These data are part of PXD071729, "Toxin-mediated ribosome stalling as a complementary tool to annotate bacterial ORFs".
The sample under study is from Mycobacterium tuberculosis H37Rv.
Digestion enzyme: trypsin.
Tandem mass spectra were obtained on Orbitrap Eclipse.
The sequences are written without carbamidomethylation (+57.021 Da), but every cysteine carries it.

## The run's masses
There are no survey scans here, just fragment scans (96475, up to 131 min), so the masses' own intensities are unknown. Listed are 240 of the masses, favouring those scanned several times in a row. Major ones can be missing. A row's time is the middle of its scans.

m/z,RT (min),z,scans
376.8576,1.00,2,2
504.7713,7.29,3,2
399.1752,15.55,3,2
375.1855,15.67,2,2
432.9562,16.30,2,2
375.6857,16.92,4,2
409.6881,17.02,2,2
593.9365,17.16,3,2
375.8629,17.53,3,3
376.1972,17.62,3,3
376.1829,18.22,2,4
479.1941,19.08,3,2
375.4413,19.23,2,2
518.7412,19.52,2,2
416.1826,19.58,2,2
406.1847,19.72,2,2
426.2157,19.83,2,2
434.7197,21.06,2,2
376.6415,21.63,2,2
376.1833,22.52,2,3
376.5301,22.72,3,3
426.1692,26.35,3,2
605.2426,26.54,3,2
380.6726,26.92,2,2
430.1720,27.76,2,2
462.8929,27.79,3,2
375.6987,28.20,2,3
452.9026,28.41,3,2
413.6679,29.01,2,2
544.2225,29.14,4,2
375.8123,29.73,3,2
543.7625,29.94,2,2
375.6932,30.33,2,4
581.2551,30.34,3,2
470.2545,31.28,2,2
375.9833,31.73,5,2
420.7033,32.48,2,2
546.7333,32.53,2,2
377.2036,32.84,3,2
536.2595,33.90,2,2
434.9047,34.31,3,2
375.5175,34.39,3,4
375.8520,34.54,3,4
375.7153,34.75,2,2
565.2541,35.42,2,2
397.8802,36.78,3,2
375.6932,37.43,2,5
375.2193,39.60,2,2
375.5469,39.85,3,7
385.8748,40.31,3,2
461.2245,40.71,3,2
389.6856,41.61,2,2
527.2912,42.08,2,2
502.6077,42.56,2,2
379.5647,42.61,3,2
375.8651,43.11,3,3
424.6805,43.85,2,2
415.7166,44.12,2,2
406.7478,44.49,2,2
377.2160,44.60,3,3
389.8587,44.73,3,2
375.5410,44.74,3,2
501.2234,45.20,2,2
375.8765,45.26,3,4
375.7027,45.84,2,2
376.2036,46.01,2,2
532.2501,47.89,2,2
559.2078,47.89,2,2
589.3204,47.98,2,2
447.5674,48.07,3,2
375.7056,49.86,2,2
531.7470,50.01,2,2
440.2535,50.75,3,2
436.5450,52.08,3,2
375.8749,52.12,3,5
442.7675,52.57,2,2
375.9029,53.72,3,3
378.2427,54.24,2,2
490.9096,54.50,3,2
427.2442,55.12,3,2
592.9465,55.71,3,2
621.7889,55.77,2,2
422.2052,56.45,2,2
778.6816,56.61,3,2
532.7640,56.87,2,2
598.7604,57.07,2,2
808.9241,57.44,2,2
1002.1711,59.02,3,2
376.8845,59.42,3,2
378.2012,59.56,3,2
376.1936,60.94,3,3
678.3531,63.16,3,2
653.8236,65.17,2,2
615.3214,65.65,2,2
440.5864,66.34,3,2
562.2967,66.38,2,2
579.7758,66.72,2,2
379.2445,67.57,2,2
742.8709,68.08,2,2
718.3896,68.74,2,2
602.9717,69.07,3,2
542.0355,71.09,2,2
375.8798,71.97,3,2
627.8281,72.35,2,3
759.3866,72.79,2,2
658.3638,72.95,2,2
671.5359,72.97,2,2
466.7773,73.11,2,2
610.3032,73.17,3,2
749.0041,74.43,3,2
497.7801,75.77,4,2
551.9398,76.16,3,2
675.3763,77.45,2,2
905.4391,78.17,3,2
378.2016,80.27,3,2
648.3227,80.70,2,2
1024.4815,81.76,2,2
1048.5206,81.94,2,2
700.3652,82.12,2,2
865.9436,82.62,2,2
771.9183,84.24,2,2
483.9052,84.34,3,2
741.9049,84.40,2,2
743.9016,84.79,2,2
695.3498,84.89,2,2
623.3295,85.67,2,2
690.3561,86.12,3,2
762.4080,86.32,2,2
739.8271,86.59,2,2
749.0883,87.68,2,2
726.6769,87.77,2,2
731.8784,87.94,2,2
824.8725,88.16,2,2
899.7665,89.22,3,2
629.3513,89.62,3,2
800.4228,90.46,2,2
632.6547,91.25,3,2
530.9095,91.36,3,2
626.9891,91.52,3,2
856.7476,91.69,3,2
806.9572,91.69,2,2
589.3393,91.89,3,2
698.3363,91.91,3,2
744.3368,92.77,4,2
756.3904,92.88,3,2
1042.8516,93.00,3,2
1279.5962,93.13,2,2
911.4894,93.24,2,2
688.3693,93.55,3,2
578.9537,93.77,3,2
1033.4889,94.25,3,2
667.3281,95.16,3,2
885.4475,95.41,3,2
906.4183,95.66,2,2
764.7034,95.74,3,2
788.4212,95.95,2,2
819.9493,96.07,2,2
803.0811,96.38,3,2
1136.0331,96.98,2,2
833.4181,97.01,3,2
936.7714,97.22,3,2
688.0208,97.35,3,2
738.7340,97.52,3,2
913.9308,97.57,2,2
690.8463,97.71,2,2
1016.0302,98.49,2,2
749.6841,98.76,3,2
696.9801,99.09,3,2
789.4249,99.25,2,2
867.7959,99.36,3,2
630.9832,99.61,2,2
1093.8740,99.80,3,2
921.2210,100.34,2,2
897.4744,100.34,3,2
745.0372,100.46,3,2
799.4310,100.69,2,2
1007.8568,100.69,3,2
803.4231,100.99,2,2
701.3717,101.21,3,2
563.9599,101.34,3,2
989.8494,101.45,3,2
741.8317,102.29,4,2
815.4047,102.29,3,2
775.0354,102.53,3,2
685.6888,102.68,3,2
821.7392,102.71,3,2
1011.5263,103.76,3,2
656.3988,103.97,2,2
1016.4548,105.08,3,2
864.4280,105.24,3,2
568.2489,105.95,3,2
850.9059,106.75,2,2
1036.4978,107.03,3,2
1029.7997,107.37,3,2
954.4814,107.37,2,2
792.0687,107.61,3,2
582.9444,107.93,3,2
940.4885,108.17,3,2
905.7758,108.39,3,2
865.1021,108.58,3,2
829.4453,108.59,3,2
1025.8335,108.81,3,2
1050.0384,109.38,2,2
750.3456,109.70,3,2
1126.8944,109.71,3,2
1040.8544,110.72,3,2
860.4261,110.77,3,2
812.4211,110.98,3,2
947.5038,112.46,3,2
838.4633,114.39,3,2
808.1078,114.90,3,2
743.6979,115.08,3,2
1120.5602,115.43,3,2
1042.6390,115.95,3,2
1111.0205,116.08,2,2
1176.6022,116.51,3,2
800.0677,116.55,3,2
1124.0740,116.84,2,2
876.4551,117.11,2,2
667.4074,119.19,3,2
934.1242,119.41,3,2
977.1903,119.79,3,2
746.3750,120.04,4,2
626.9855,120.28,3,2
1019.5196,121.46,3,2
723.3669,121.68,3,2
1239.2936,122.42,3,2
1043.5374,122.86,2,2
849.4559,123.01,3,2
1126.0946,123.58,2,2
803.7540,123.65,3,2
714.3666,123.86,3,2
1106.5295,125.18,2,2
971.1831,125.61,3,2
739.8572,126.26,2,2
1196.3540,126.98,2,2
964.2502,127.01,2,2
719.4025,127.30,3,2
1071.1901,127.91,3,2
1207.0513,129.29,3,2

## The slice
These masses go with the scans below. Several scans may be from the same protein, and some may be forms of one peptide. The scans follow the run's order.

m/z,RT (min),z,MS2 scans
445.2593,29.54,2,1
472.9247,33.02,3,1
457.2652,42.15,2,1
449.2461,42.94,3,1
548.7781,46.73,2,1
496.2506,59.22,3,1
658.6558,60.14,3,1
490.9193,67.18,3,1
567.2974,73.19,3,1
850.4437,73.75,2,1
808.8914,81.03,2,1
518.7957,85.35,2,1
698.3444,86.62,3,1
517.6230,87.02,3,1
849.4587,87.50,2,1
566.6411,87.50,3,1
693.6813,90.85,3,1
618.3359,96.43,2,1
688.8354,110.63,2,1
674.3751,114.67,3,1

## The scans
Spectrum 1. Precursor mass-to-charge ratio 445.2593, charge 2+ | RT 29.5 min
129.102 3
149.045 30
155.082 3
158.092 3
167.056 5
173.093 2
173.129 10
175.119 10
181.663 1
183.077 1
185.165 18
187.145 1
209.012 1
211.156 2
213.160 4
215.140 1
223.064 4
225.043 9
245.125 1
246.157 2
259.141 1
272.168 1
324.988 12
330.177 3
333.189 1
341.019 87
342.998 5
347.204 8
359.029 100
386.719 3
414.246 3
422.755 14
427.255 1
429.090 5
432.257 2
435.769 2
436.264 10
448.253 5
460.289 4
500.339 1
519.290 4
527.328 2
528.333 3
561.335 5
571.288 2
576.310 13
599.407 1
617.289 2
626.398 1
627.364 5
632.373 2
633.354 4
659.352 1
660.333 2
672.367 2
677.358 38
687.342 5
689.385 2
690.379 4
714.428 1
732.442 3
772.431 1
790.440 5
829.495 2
Matched peaks: 175.119 y1 | 347.204 y3 | 448.253 y4 | 519.290 y5 | 576.310 y6 | 677.358 y7 | 790.440 y8 | 213.160 b2 | 158.092 y1-NH3 | 259.141 y2-NH3 | 330.177 y3-NH3 | 659.352 y7-H2O | 660.333 y7-NH3 | 772.431 y8-H2O | 386.719 y8-H2O^2+ | 185.165 a2
Best hit: VLTGATATR (99%)
Likely interfering peptide: RVTGIVSR/2 at m/z 444.28, with 414.246 b4 | 527.328 b5 | 626.398 b6 | 632.373 y6

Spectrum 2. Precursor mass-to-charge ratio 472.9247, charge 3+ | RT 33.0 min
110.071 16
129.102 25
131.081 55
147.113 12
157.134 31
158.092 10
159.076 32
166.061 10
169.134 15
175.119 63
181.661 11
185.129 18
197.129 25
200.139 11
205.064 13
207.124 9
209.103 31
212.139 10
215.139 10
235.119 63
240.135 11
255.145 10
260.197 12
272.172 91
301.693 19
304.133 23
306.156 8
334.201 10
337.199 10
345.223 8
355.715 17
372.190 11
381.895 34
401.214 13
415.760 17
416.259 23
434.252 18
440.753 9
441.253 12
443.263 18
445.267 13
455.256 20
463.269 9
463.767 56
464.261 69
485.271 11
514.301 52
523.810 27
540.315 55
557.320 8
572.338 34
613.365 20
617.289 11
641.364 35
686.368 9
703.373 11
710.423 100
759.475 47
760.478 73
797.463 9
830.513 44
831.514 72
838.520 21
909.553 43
Matched peaks: 175.119 y1 | 272.172 y2 | 401.214 y3 | 514.301 y4 | 613.365 y5 | 710.423 y6 | 355.715 y6^2+ | 838.520 y7 | 909.553 y8 | 523.810 y9^2+ | 572.338 y10^2+ | 381.895 y10^3+ | 159.076 b2 | 158.092 y1-NH3 | 255.145 y2-NH3 | 131.081 a2 | 306.156 int. PHA | 337.199 int. HAK | 434.252 int. PHAK | 110.071 immonium H
Best hit: SADPHAKPVIEPR (99%)
Likely interfering peptide: M[Oxidation]GVTPPQAK/2 at m/z 472.75, with 147.113 y1 | 205.064 b2 | 304.133 b3 | 443.263 y4 | 540.315 y5 | 641.364 y6

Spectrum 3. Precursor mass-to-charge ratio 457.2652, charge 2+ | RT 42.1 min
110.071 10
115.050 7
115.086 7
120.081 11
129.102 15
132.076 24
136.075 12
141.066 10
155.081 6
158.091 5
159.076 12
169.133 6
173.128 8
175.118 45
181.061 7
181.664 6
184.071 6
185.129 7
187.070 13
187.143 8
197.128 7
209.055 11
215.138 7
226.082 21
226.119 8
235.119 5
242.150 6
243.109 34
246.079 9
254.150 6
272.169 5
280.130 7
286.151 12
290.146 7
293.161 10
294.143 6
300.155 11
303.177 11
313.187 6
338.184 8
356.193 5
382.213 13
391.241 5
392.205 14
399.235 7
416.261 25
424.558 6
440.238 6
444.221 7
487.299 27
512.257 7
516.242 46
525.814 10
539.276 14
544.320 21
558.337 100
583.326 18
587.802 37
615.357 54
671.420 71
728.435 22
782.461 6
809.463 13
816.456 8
Matched peaks: 175.118 y1 | 303.177 y2 | 416.261 y3 | 487.299 y4 | 558.337 y5 | 671.420 y6 | 243.109 b2 | 356.193 b3 | 158.091 y1-NH3 | 286.151 y2-NH3 | 399.235 y3-NH3 | 226.082 b2-NH3 | 338.184 b3-H2O | 313.187 int. QIA
Best hit: NQIAALQR (99%)

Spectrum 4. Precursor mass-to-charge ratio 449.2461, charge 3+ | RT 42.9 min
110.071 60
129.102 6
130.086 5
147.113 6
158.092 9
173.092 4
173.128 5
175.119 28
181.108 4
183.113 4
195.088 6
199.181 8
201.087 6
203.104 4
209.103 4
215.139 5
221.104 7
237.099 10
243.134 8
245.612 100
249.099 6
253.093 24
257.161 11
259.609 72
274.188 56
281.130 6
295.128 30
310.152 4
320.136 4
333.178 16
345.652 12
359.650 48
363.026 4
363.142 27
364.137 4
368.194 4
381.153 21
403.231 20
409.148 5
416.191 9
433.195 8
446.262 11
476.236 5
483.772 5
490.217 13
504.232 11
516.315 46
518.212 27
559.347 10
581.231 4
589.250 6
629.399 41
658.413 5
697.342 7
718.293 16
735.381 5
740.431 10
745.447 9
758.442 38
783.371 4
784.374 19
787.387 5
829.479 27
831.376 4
Matched peaks: 147.113 y1 | 333.178 y3 | 446.262 y4 | 559.347 y5 | 658.413 y6 | 745.447 y7 | 195.088 b2 | 433.195 b4 | 504.232 b5 | 787.387 b8 | 129.102 y1-H2O | 130.086 y1-NH3 | 476.236 a5 | 110.071 immonium H
Best hit: GHTHAPSVLIGEK (99%)
Likely interfering peptide: HDQHAEIIEVR/3 at m/z 449.57, with 175.119 y1 | 253.093 b2 | 274.188 y2 | 381.153 b3 | 403.231 y3 | 516.315 y4 | 518.212 b4 | 589.250 b5 | 629.399 y5 | 718.293 b6 | 758.442 y6 | 829.479 y7 | 831.376 b7

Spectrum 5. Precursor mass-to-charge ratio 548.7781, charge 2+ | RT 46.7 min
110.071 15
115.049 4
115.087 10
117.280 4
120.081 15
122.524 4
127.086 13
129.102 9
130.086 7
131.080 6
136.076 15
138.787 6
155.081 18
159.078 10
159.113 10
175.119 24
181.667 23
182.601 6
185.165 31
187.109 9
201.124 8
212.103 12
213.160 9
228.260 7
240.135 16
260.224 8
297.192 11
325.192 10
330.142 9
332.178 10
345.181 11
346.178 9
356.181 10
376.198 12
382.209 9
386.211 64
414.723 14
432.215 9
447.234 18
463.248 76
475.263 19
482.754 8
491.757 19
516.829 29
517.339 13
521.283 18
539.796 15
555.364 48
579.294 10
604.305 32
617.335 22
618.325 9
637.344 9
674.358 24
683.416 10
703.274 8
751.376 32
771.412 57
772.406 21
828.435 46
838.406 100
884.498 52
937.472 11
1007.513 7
Matched peaks: 175.119 y1 | 475.263 y4 | 604.305 y5 | 751.376 y6 | 838.406 y7 | 937.472 y8 | 159.078 b2 | 345.181 b4 | 240.135 b3-H2O | 131.080 a2 | 120.081 immonium F
Best hit: ASVSFEQATR at M+1 (99%)

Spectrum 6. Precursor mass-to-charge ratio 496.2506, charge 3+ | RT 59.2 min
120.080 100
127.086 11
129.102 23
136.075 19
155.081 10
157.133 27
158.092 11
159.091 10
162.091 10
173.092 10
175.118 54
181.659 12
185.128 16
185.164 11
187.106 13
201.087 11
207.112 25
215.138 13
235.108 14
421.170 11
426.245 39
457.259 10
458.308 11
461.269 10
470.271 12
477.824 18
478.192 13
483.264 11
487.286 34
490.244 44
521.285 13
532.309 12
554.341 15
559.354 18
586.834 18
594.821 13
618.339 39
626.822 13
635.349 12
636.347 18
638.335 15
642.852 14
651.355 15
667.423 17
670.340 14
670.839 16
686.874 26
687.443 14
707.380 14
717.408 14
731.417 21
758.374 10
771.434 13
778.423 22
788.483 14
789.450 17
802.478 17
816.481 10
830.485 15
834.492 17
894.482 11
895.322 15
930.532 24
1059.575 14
Matched peaks: 175.118 y1 | 490.244 y4 | 618.339 y5 | 731.417 y6 | 894.482 y7 | 483.264 y8^2+ | 626.822 y11^2+ | 670.340 y12^2+ | 235.108 b2 | 158.092 y1-NH3 | 426.245 y4-CH4SO | 554.341 y5-CH4SO | 667.423 y6-CH4SO | 830.485 y7-CH4SO | 594.821 y11-CH4SO^2+ | 638.335 y12-CH4SO^2+ | 207.112 a2 | 421.170 int. ADAY | 120.080 immonium F | 136.075 immonium Y | 670.839 y12^2+ isotope
Best hit: FSTADAYLKPAM[Oxidation]R (99%)

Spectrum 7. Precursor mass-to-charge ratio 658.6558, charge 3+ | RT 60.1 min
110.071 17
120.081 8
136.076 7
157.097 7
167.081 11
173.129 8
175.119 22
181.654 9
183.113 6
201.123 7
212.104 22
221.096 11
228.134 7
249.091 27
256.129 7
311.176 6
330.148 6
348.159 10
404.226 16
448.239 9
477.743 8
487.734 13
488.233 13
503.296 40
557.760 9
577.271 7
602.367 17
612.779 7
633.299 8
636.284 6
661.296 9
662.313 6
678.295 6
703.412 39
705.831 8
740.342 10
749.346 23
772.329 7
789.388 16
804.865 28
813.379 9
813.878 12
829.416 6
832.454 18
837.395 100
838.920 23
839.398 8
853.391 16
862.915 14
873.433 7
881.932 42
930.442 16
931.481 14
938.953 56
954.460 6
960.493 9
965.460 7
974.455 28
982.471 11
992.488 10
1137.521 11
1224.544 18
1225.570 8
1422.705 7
Matched peaks: 175.119 y1 | 404.226 y3 | 503.296 y4 | 602.367 y5 | 703.412 y6 | 832.454 y7 | 992.488 y8 | 881.932 y15^2+ | 938.953 y16^2+ | 212.104 b2 | 982.471 b9 | 636.284 b11^2+ | 488.233 y8-NH3^2+ | 829.416 y14-H2O^2+ | 930.442 y16-NH3^2+ | 965.460 b9-NH3 | 678.295 b12-NH3^2+ | 173.129 int. TV-CO | 183.113 int. TV-H2O | 201.123 int. TV | 120.081 immonium F
Best hit: PNSPRPEGFCETVVTQR (99%)

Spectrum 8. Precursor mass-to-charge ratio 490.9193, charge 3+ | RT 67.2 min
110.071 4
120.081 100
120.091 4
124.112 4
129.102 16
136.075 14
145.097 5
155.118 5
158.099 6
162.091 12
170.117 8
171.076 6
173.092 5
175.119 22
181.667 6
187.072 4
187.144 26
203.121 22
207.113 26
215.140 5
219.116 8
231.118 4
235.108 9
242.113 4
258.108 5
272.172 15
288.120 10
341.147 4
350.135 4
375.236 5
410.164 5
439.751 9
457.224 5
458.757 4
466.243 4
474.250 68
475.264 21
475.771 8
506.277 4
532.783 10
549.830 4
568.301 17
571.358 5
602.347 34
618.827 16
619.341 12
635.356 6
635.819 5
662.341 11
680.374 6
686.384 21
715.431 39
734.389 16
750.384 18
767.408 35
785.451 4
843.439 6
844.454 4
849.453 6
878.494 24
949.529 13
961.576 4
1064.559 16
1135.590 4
Against scan 6, the neutral mass is about 15.99 Da lighter. Shared peaks include that scan's b2 and y1. Shifted by that mass, divided by the ion's charge: scan 6's y4 to 474.250, y5 to 602.347, y6 to 715.431, y7 to 878.494, y8^2+ to 475.264.
Matched peaks: 175.119 y1 | 474.250 y4 | 602.347 y5 | 715.431 y6 | 878.494 y7 | 439.751 y7^2+ | 949.529 y8 | 475.264 y8^2+ | 1064.559 y9 | 532.783 y9^2+ | 1135.590 y10 | 568.301 y10^2+ | 618.827 y11^2+ | 662.341 y12^2+ | 235.108 b2 | 457.224 y4-NH3 | 207.113 a2 | 145.097 int. TA-CO | 173.092 int. TA | 187.072 int. AD | 258.108 int. ADA | 288.120 int. TAD | 350.135 int. DAY | 120.081 immonium F | 136.075 immonium Y
Best hit: FSTADAYLKPAMR (99%)

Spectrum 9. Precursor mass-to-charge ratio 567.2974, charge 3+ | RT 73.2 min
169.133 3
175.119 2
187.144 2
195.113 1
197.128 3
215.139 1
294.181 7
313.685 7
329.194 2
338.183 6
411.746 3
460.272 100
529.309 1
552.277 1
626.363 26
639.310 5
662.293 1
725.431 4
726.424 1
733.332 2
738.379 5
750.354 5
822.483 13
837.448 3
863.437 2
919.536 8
Matched peaks: 175.119 y1 | 338.183 y2 | 552.277 y4 | 639.310 y5 | 738.379 y6 | 837.448 y7 | 750.354 b8 | 863.437 b9 | 662.293 b7-NH3 | 733.332 b8-NH3
Best hit: QHAVGADAIVVSVDYR (90%)
Likely interfering peptide: LTPPVPSIPGR/2 at m/z 567.34, with 215.139 b2 | 329.194 y3 | 529.309 y5 | 626.363 y6 | 725.431 y7 | 822.483 y8 | 919.536 y9

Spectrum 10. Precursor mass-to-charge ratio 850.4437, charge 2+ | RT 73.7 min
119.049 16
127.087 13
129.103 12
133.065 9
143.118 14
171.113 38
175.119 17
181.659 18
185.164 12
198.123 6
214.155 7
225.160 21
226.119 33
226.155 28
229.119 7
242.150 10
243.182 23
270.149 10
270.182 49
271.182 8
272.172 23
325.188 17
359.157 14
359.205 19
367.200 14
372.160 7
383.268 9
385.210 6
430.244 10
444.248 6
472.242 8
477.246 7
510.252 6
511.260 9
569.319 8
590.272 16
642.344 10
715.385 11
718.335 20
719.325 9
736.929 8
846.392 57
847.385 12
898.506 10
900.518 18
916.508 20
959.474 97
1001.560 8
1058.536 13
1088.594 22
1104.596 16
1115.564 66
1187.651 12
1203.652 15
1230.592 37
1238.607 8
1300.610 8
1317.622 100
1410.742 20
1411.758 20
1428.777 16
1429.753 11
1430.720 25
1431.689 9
Matched peaks: 175.119 y1 | 272.172 y2 | 359.205 y3 | 430.244 y4 | 590.272 y5 | 718.335 y6 | 846.392 y7 | 959.474 y8 | 1058.536 y9 | 1115.564 y10 | 1230.592 y11 | 1317.622 y12 | 1430.720 y13 | 171.113 b2 | 270.182 b3 | 383.268 b4 | 642.344 b7 | 1300.610 y12-NH3 | 143.118 a2 | 214.155 int. LQ-CO | 242.150 int. LQ | 359.157 int. SDGV | 385.210 int. DGVL
Best hit: VAVLSDGVLQQCASPR (99%)

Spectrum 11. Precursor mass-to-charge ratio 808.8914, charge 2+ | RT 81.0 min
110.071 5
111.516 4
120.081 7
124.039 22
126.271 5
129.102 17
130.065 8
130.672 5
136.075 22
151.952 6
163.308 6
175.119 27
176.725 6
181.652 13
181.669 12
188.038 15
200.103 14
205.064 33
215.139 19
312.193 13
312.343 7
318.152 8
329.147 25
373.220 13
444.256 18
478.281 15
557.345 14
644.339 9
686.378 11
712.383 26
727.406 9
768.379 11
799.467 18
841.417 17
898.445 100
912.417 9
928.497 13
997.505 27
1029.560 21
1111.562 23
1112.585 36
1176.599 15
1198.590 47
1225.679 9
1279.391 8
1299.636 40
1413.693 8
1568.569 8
Matched peaks: 175.119 y1 | 478.281 y4 | 712.383 y6 | 841.417 y7 | 898.445 y8 | 997.505 y9 | 1111.562 y10 | 1198.590 y11 | 1299.636 y12 | 205.064 b2 | 318.152 b3 | 215.139 int. LT | 120.081 immonium F | 136.075 immonium Y
Best hit: GM[Oxidation]LTSNVGEAYGFVR (99%)

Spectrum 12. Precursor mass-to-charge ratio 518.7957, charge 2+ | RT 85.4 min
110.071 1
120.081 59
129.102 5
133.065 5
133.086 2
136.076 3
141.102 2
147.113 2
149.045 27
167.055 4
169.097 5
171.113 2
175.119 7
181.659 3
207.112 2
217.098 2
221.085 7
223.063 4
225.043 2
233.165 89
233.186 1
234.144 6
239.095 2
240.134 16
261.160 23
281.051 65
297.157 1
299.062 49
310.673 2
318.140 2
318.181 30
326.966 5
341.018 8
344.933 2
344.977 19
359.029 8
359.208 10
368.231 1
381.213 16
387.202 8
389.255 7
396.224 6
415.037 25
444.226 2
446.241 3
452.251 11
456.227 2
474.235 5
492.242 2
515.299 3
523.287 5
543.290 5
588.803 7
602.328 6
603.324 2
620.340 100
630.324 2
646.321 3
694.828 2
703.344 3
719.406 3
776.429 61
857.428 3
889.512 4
Matched peaks: 147.113 y1 | 234.144 y2 | 381.213 y3 | 452.251 y4 | 523.287 y5 | 620.340 y6 | 310.673 y6^2+ | 719.406 y7 | 776.429 y8 | 889.512 y9 | 261.160 b2 | 318.181 b3 | 129.102 y1-H2O | 602.328 y6-H2O | 233.165 a2 | 141.102 int. PA-CO | 169.097 int. PA | 171.113 int. IG | 240.134 int. PAA | 387.202 int. PAAF | 474.235 int. PAAFS | 120.081 immonium F
Best hit: FIGVPAAFSK (99%)

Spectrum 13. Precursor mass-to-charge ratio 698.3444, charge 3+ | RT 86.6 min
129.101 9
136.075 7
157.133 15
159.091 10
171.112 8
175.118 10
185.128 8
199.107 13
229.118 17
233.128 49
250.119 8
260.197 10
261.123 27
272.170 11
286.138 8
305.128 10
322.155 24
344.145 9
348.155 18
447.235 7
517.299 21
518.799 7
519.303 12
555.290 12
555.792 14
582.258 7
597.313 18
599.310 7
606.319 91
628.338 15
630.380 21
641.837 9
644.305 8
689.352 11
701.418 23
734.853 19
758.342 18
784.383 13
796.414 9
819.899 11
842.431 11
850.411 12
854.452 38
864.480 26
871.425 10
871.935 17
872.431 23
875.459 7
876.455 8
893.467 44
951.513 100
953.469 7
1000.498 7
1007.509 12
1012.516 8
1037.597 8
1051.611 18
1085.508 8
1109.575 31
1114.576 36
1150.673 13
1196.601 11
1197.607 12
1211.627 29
Matched peaks: 175.118 y1 | 796.414 y8 | 893.467 y9 | 447.235 y9^2+ | 1007.509 y10 | 871.935 y17^2+ | 953.469 y18^2+ | 1085.508 b9 | 322.155 a2 | 136.075 immonium Y | 159.091 immonium W | 872.431 y17^2+ isotope
Best hit: WYAGEIDLHNPPAPMAPGR at M+1 (80%); alternatively another sequence or form (20%)

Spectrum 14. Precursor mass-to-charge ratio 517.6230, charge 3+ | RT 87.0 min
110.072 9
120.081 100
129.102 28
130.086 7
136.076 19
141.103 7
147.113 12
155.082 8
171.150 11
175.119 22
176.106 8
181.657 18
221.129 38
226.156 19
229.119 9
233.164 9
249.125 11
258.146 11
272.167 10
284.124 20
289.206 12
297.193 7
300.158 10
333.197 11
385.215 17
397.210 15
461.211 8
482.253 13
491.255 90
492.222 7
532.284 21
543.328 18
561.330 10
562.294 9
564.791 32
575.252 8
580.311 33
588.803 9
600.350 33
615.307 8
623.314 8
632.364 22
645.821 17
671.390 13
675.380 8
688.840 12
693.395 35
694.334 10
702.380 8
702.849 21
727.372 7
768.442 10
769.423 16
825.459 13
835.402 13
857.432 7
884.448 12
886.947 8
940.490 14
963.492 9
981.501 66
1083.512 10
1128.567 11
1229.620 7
Matched peaks: 175.119 y1 | 543.328 y5 | 272.167 y5^2+ | 600.350 y6 | 671.390 y7 | 768.442 y8 | 825.459 y9 | 940.490 y10 | 171.150 a2
Best hit: VVDLAIDGPAGPIGTR (90%)
Likely interfering peptide: APKPGELFTFPDHAATLEK/4 at m/z 518.02, with 147.113 y1 | 297.193 b3 | 561.330 y5 | 580.311 b6 | 632.364 y6 | 693.395 b7 | 769.423 y7 | 884.448 y8 | 981.501 y9 | 1229.620 y11

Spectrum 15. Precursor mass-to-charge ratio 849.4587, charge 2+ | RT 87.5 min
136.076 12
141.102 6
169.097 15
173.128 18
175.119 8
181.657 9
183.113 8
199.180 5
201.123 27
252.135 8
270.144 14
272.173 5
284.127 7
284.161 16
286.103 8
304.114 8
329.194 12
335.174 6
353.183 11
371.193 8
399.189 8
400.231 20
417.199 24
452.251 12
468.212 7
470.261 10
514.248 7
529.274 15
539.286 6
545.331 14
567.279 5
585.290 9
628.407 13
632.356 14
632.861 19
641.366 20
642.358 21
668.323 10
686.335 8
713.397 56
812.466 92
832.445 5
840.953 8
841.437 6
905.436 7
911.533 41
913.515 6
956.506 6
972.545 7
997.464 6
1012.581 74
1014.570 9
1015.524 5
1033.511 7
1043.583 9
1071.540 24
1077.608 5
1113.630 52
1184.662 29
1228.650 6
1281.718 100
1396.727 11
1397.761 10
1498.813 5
Matched peaks: 175.119 y1 | 272.173 y2 | 329.194 y3 | 400.231 y4 | 529.274 y5 | 642.358 y6 | 713.397 y7 | 812.466 y8 | 911.533 y9 | 1012.581 y10 | 1113.630 y11 | 1184.662 y12 | 1281.718 y13 | 641.366 y13^2+ | 201.123 b2 | 417.199 b4 | 514.248 b5 | 585.290 b6 | 686.335 b7 | 632.356 y13-H2O^2+ | 183.113 b2-H2O | 284.161 b3-H2O | 399.189 b4-H2O | 567.279 b6-H2O | 668.323 b7-H2O | 173.128 a2 | 840.953 precursor-NH3^2+ | 141.102 int. PA-CO | 169.097 int. PA | 252.135 int. PAT-H2O | 270.144 int. PAT | 284.127 int. DPA | 286.103 int. STD-H2O | 304.114 int. STD | 371.193 int. PATT | 470.261 int. PATTV | 632.861 y13-H2O^2+ isotope
Best hit: LSTDPATTVVALEAGPR (99%)

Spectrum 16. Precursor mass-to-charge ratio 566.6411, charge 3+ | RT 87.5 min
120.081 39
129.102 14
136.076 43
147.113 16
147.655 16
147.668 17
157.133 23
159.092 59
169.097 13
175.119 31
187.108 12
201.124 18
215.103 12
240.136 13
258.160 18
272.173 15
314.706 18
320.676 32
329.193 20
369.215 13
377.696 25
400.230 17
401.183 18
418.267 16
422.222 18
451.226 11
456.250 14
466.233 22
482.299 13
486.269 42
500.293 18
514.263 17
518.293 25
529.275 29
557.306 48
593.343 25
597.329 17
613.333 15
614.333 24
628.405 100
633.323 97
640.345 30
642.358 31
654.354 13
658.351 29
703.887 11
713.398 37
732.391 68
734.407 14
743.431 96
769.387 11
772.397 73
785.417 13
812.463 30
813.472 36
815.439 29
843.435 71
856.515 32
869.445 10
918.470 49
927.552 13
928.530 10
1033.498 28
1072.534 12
Same neutral mass as scan 15, in a different charge state and at about the same time. The peaks in common include scan 15's y1, y2, y3, y4, y5, y6, y7 and y8.
Matched peaks: 175.119 y1 | 272.173 y2 | 329.193 y3 | 400.230 y4 | 529.275 y5 | 642.358 y6 | 713.398 y7 | 812.463 y8 | 201.124 b2
Best hit: LSTDPATTVVALEAGPR (99%)
Likely interfering peptide: RITDATNAIDPLSAIK/3 at m/z 566.99, with 147.113 y1 | 418.267 y4 | 486.269 b4 | 557.306 b5 | 628.405 y6 | 658.351 b6 | 743.431 y7 | 772.397 b7 | 843.435 b8 | 856.515 y8 | 927.552 y9

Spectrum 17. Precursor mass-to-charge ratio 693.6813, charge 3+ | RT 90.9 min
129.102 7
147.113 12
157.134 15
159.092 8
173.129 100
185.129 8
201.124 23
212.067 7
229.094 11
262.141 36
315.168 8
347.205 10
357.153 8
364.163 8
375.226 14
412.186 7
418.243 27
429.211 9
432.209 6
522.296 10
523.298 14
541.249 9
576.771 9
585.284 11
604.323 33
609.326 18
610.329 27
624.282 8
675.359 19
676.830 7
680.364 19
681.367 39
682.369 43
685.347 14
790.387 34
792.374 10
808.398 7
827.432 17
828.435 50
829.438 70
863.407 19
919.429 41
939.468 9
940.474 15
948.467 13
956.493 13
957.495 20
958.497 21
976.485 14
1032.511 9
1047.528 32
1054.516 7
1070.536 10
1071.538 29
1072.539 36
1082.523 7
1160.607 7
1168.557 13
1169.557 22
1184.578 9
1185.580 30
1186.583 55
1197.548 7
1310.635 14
Matched peaks: 347.205 y3 | 418.243 y4 | 604.323 y5 | 675.359 y6 | 790.387 y7 | 919.429 y8 | 1032.511 y9 | 185.129 b2 | 808.398 b7 | 976.485 b9 | 1047.528 b10 | 1160.607 b11 | 157.134 a2 | 364.163 int. PEH | 624.282 int. PEHPY | 159.092 immonium W
Best hit: LAPEHPYPAAIEDAWAATR (99%)
Likely interfering peptide: SLNNQFASFIDK/2 at m/z 692.35, with 147.113 y1 | 201.124 b2 | 262.141 y2 | 315.168 b3 | 375.226 y3 | 429.211 b4 | 522.296 y4 | 609.326 y5 | 680.364 y6 | 827.432 y7

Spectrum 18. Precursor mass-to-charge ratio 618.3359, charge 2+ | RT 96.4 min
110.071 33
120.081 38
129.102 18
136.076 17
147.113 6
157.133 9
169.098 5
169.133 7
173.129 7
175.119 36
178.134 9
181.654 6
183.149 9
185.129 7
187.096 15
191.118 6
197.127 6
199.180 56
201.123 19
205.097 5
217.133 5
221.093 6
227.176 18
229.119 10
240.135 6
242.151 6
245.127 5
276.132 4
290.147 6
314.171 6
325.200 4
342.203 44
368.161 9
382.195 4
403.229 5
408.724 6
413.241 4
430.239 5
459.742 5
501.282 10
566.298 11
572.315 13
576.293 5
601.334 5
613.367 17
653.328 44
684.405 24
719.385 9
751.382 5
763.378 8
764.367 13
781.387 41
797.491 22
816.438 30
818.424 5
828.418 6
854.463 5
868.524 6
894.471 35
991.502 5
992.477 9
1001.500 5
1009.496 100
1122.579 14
Matched peaks: 175.119 y1 | 290.147 y2 | 403.229 y3 | 566.298 y4 | 653.328 y5 | 781.387 y6 | 894.471 y7 | 1009.496 y8 | 1122.579 y9 | 227.176 b2 | 342.203 b3 | 763.378 y6-H2O | 382.195 y6-H2O^2+ | 992.477 y8-NH3 | 199.180 a2 | 201.123 int. LD-CO | 229.119 int. LD | 242.151 int. LQ | 136.076 immonium Y
Best hit: LLDLQSYLDR (99%)
Likely interfering peptide: YGFAIAPELVR/2 at m/z 618.34, with 221.093 b2 | 368.161 b3 | 613.367 y5 | 684.405 y6 | 797.491 y7 | 868.524 y8

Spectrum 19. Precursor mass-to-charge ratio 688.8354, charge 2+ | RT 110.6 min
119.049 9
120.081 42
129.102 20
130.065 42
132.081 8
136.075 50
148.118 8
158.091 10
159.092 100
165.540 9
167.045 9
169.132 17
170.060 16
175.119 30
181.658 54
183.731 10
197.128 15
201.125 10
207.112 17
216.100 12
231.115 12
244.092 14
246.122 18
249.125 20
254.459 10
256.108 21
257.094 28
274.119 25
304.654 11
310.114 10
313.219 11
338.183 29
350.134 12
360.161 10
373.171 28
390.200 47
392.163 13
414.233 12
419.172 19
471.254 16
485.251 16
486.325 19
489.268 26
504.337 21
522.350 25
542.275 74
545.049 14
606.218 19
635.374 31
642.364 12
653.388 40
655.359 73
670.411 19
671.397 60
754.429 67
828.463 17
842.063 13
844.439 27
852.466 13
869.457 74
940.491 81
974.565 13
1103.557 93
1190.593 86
Matched peaks: 175.119 y1 | 485.251 y3 | 542.275 y4 | 655.359 y5 | 754.429 y6 | 869.457 y7 | 940.491 y8 | 1103.557 y9 | 1190.593 y10 | 274.119 b2 | 158.091 y1-NH3 | 256.108 b2-H2O | 419.172 b3-H2O | 246.122 a2 | 350.134 int. YAD | 120.081 immonium F | 136.075 immonium Y | 159.092 immonium W
Best hit: WSYADVLGYFR (99%)

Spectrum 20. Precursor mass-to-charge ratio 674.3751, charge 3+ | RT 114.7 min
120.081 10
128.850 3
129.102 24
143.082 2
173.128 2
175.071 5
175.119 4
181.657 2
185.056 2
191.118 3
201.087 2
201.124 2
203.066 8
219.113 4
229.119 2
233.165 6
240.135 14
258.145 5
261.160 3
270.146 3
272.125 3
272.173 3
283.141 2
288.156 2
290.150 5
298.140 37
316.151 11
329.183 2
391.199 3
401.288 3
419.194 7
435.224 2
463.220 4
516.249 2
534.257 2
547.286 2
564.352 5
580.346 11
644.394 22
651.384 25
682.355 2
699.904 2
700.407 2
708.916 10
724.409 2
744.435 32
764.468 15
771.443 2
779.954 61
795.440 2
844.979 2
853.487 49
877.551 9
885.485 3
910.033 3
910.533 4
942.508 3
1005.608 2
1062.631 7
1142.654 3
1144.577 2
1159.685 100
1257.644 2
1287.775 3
Matched peaks: 175.119 y1 | 401.288 y3 | 564.352 y4 | 651.384 y5 | 764.468 y6 | 877.551 y7 | 1005.608 y8 | 1062.631 y9 | 1159.685 y10 | 580.346 y10^2+ | 1287.775 y11 | 644.394 y11^2+ | 708.916 y12^2+ | 744.435 y13^2+ | 779.954 y14^2+ | 853.487 y15^2+ | 910.033 y16^2+ | 203.066 b2 | 316.151 b3 | 463.220 b4 | 534.257 b5 | 1257.644 b12 | 1142.654 y10-NH3 | 699.904 y12-H2O^2+ | 700.407 y12-NH3^2+ | 771.443 y14-NH3^2+ | 844.979 y15-NH3^2+ | 185.056 b2-H2O | 298.140 b3-H2O | 516.249 b5-H2O | 175.071 a2 | 288.156 a3 | 435.224 a4 | 143.082 int. AA | 173.128 int. SL-CO | 191.118 int. FA-CO | 201.087 int. AE | 201.124 int. SL | 219.113 int. FA | 233.165 int. LF-CO | 240.135 int. EK-H2O | 258.145 int. EK | 261.160 int. LF | 272.125 int. AAE | 283.141 int. PGQ | 290.150 int. FAA | 329.183 int. AEK | 419.194 int. FAAE | 120.081 immonium F | 910.533 y16^2+ isotope
Best hit: DSLFAAEKPGQLISYLLR (99%)

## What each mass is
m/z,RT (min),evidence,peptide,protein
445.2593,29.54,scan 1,VLTGATATR,Rv1279
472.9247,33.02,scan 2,SADPHAKPVIEPR,Rv1279
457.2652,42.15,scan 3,NQIAALQR,Trehalose import ATP-binding protein SugC (O53482)
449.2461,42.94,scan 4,GHTHAPSVLIGEK,Rv1279
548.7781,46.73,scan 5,ASVSFEQATR at M+1,Trehalose import ATP-binding protein SugC (O53482)
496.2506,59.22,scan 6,FSTADAYLKPAM[Oxidation]R,Rv1279
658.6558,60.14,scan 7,PNSPRPEGFCETVVTQR,Rv1279
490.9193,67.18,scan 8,FSTADAYLKPAMR,Rv1279
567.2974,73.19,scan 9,QHAVGADAIVVSVDYR,lipI
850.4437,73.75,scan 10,VAVLSDGVLQQCASPR,Trehalose import ATP-binding protein SugC (O53482)
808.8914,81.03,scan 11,GM[Oxidation]LTSNVGEAYGFVR,Rv1279
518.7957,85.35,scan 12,FIGVPAAFSK,Rv1279
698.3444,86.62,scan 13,WYAGEIDLHNPPAPMAPGR at M+1 (uncertain),"lipI, if the peptide is right"
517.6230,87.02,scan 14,VVDLAIDGPAGPIGTR,lipI
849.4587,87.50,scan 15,LSTDPATTVVALEAGPR,Rv1279
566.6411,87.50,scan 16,LSTDPATTVVALEAGPR,Rv1279
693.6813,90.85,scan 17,LAPEHPYPAAIEDAWAATR,lipI
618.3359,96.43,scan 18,LLDLQSYLDR,Trehalose import ATP-binding protein SugC (O53482)
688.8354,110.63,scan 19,WSYADVLGYFR,Rv1279
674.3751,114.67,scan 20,DSLFAAEKPGQLISYLLR,Rv1279

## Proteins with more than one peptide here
- Scans 1, 2, 4, 6, 7, 8, 11, 12, 15, 16, 19 and 20: 10 peptides of Uncharacterized GMC-type oxidoreductase Rv1279 (Rv1279, P9WMV5). These scans cover residues 23-39, 44-53, 114-124, 176-192, 197-209, 215-223, 308-325, 328-342, 393-405 and 509-521 of its 528 residues.
- Scans 3, 5, 10 and 18: 4 peptides of Trehalose import ATP-binding protein SugC (Rv2038c, O53482). These scans cover residues 2-11, 122-131, 176-183 and 206-221 of its 357 residues.
- Scans 9, 14 and 17: 3 peptides of Esterase LipI (lipI, P71668). These scans cover residues 56-71 and 109-143 of its 320 residues. Scan 13 may belong here too.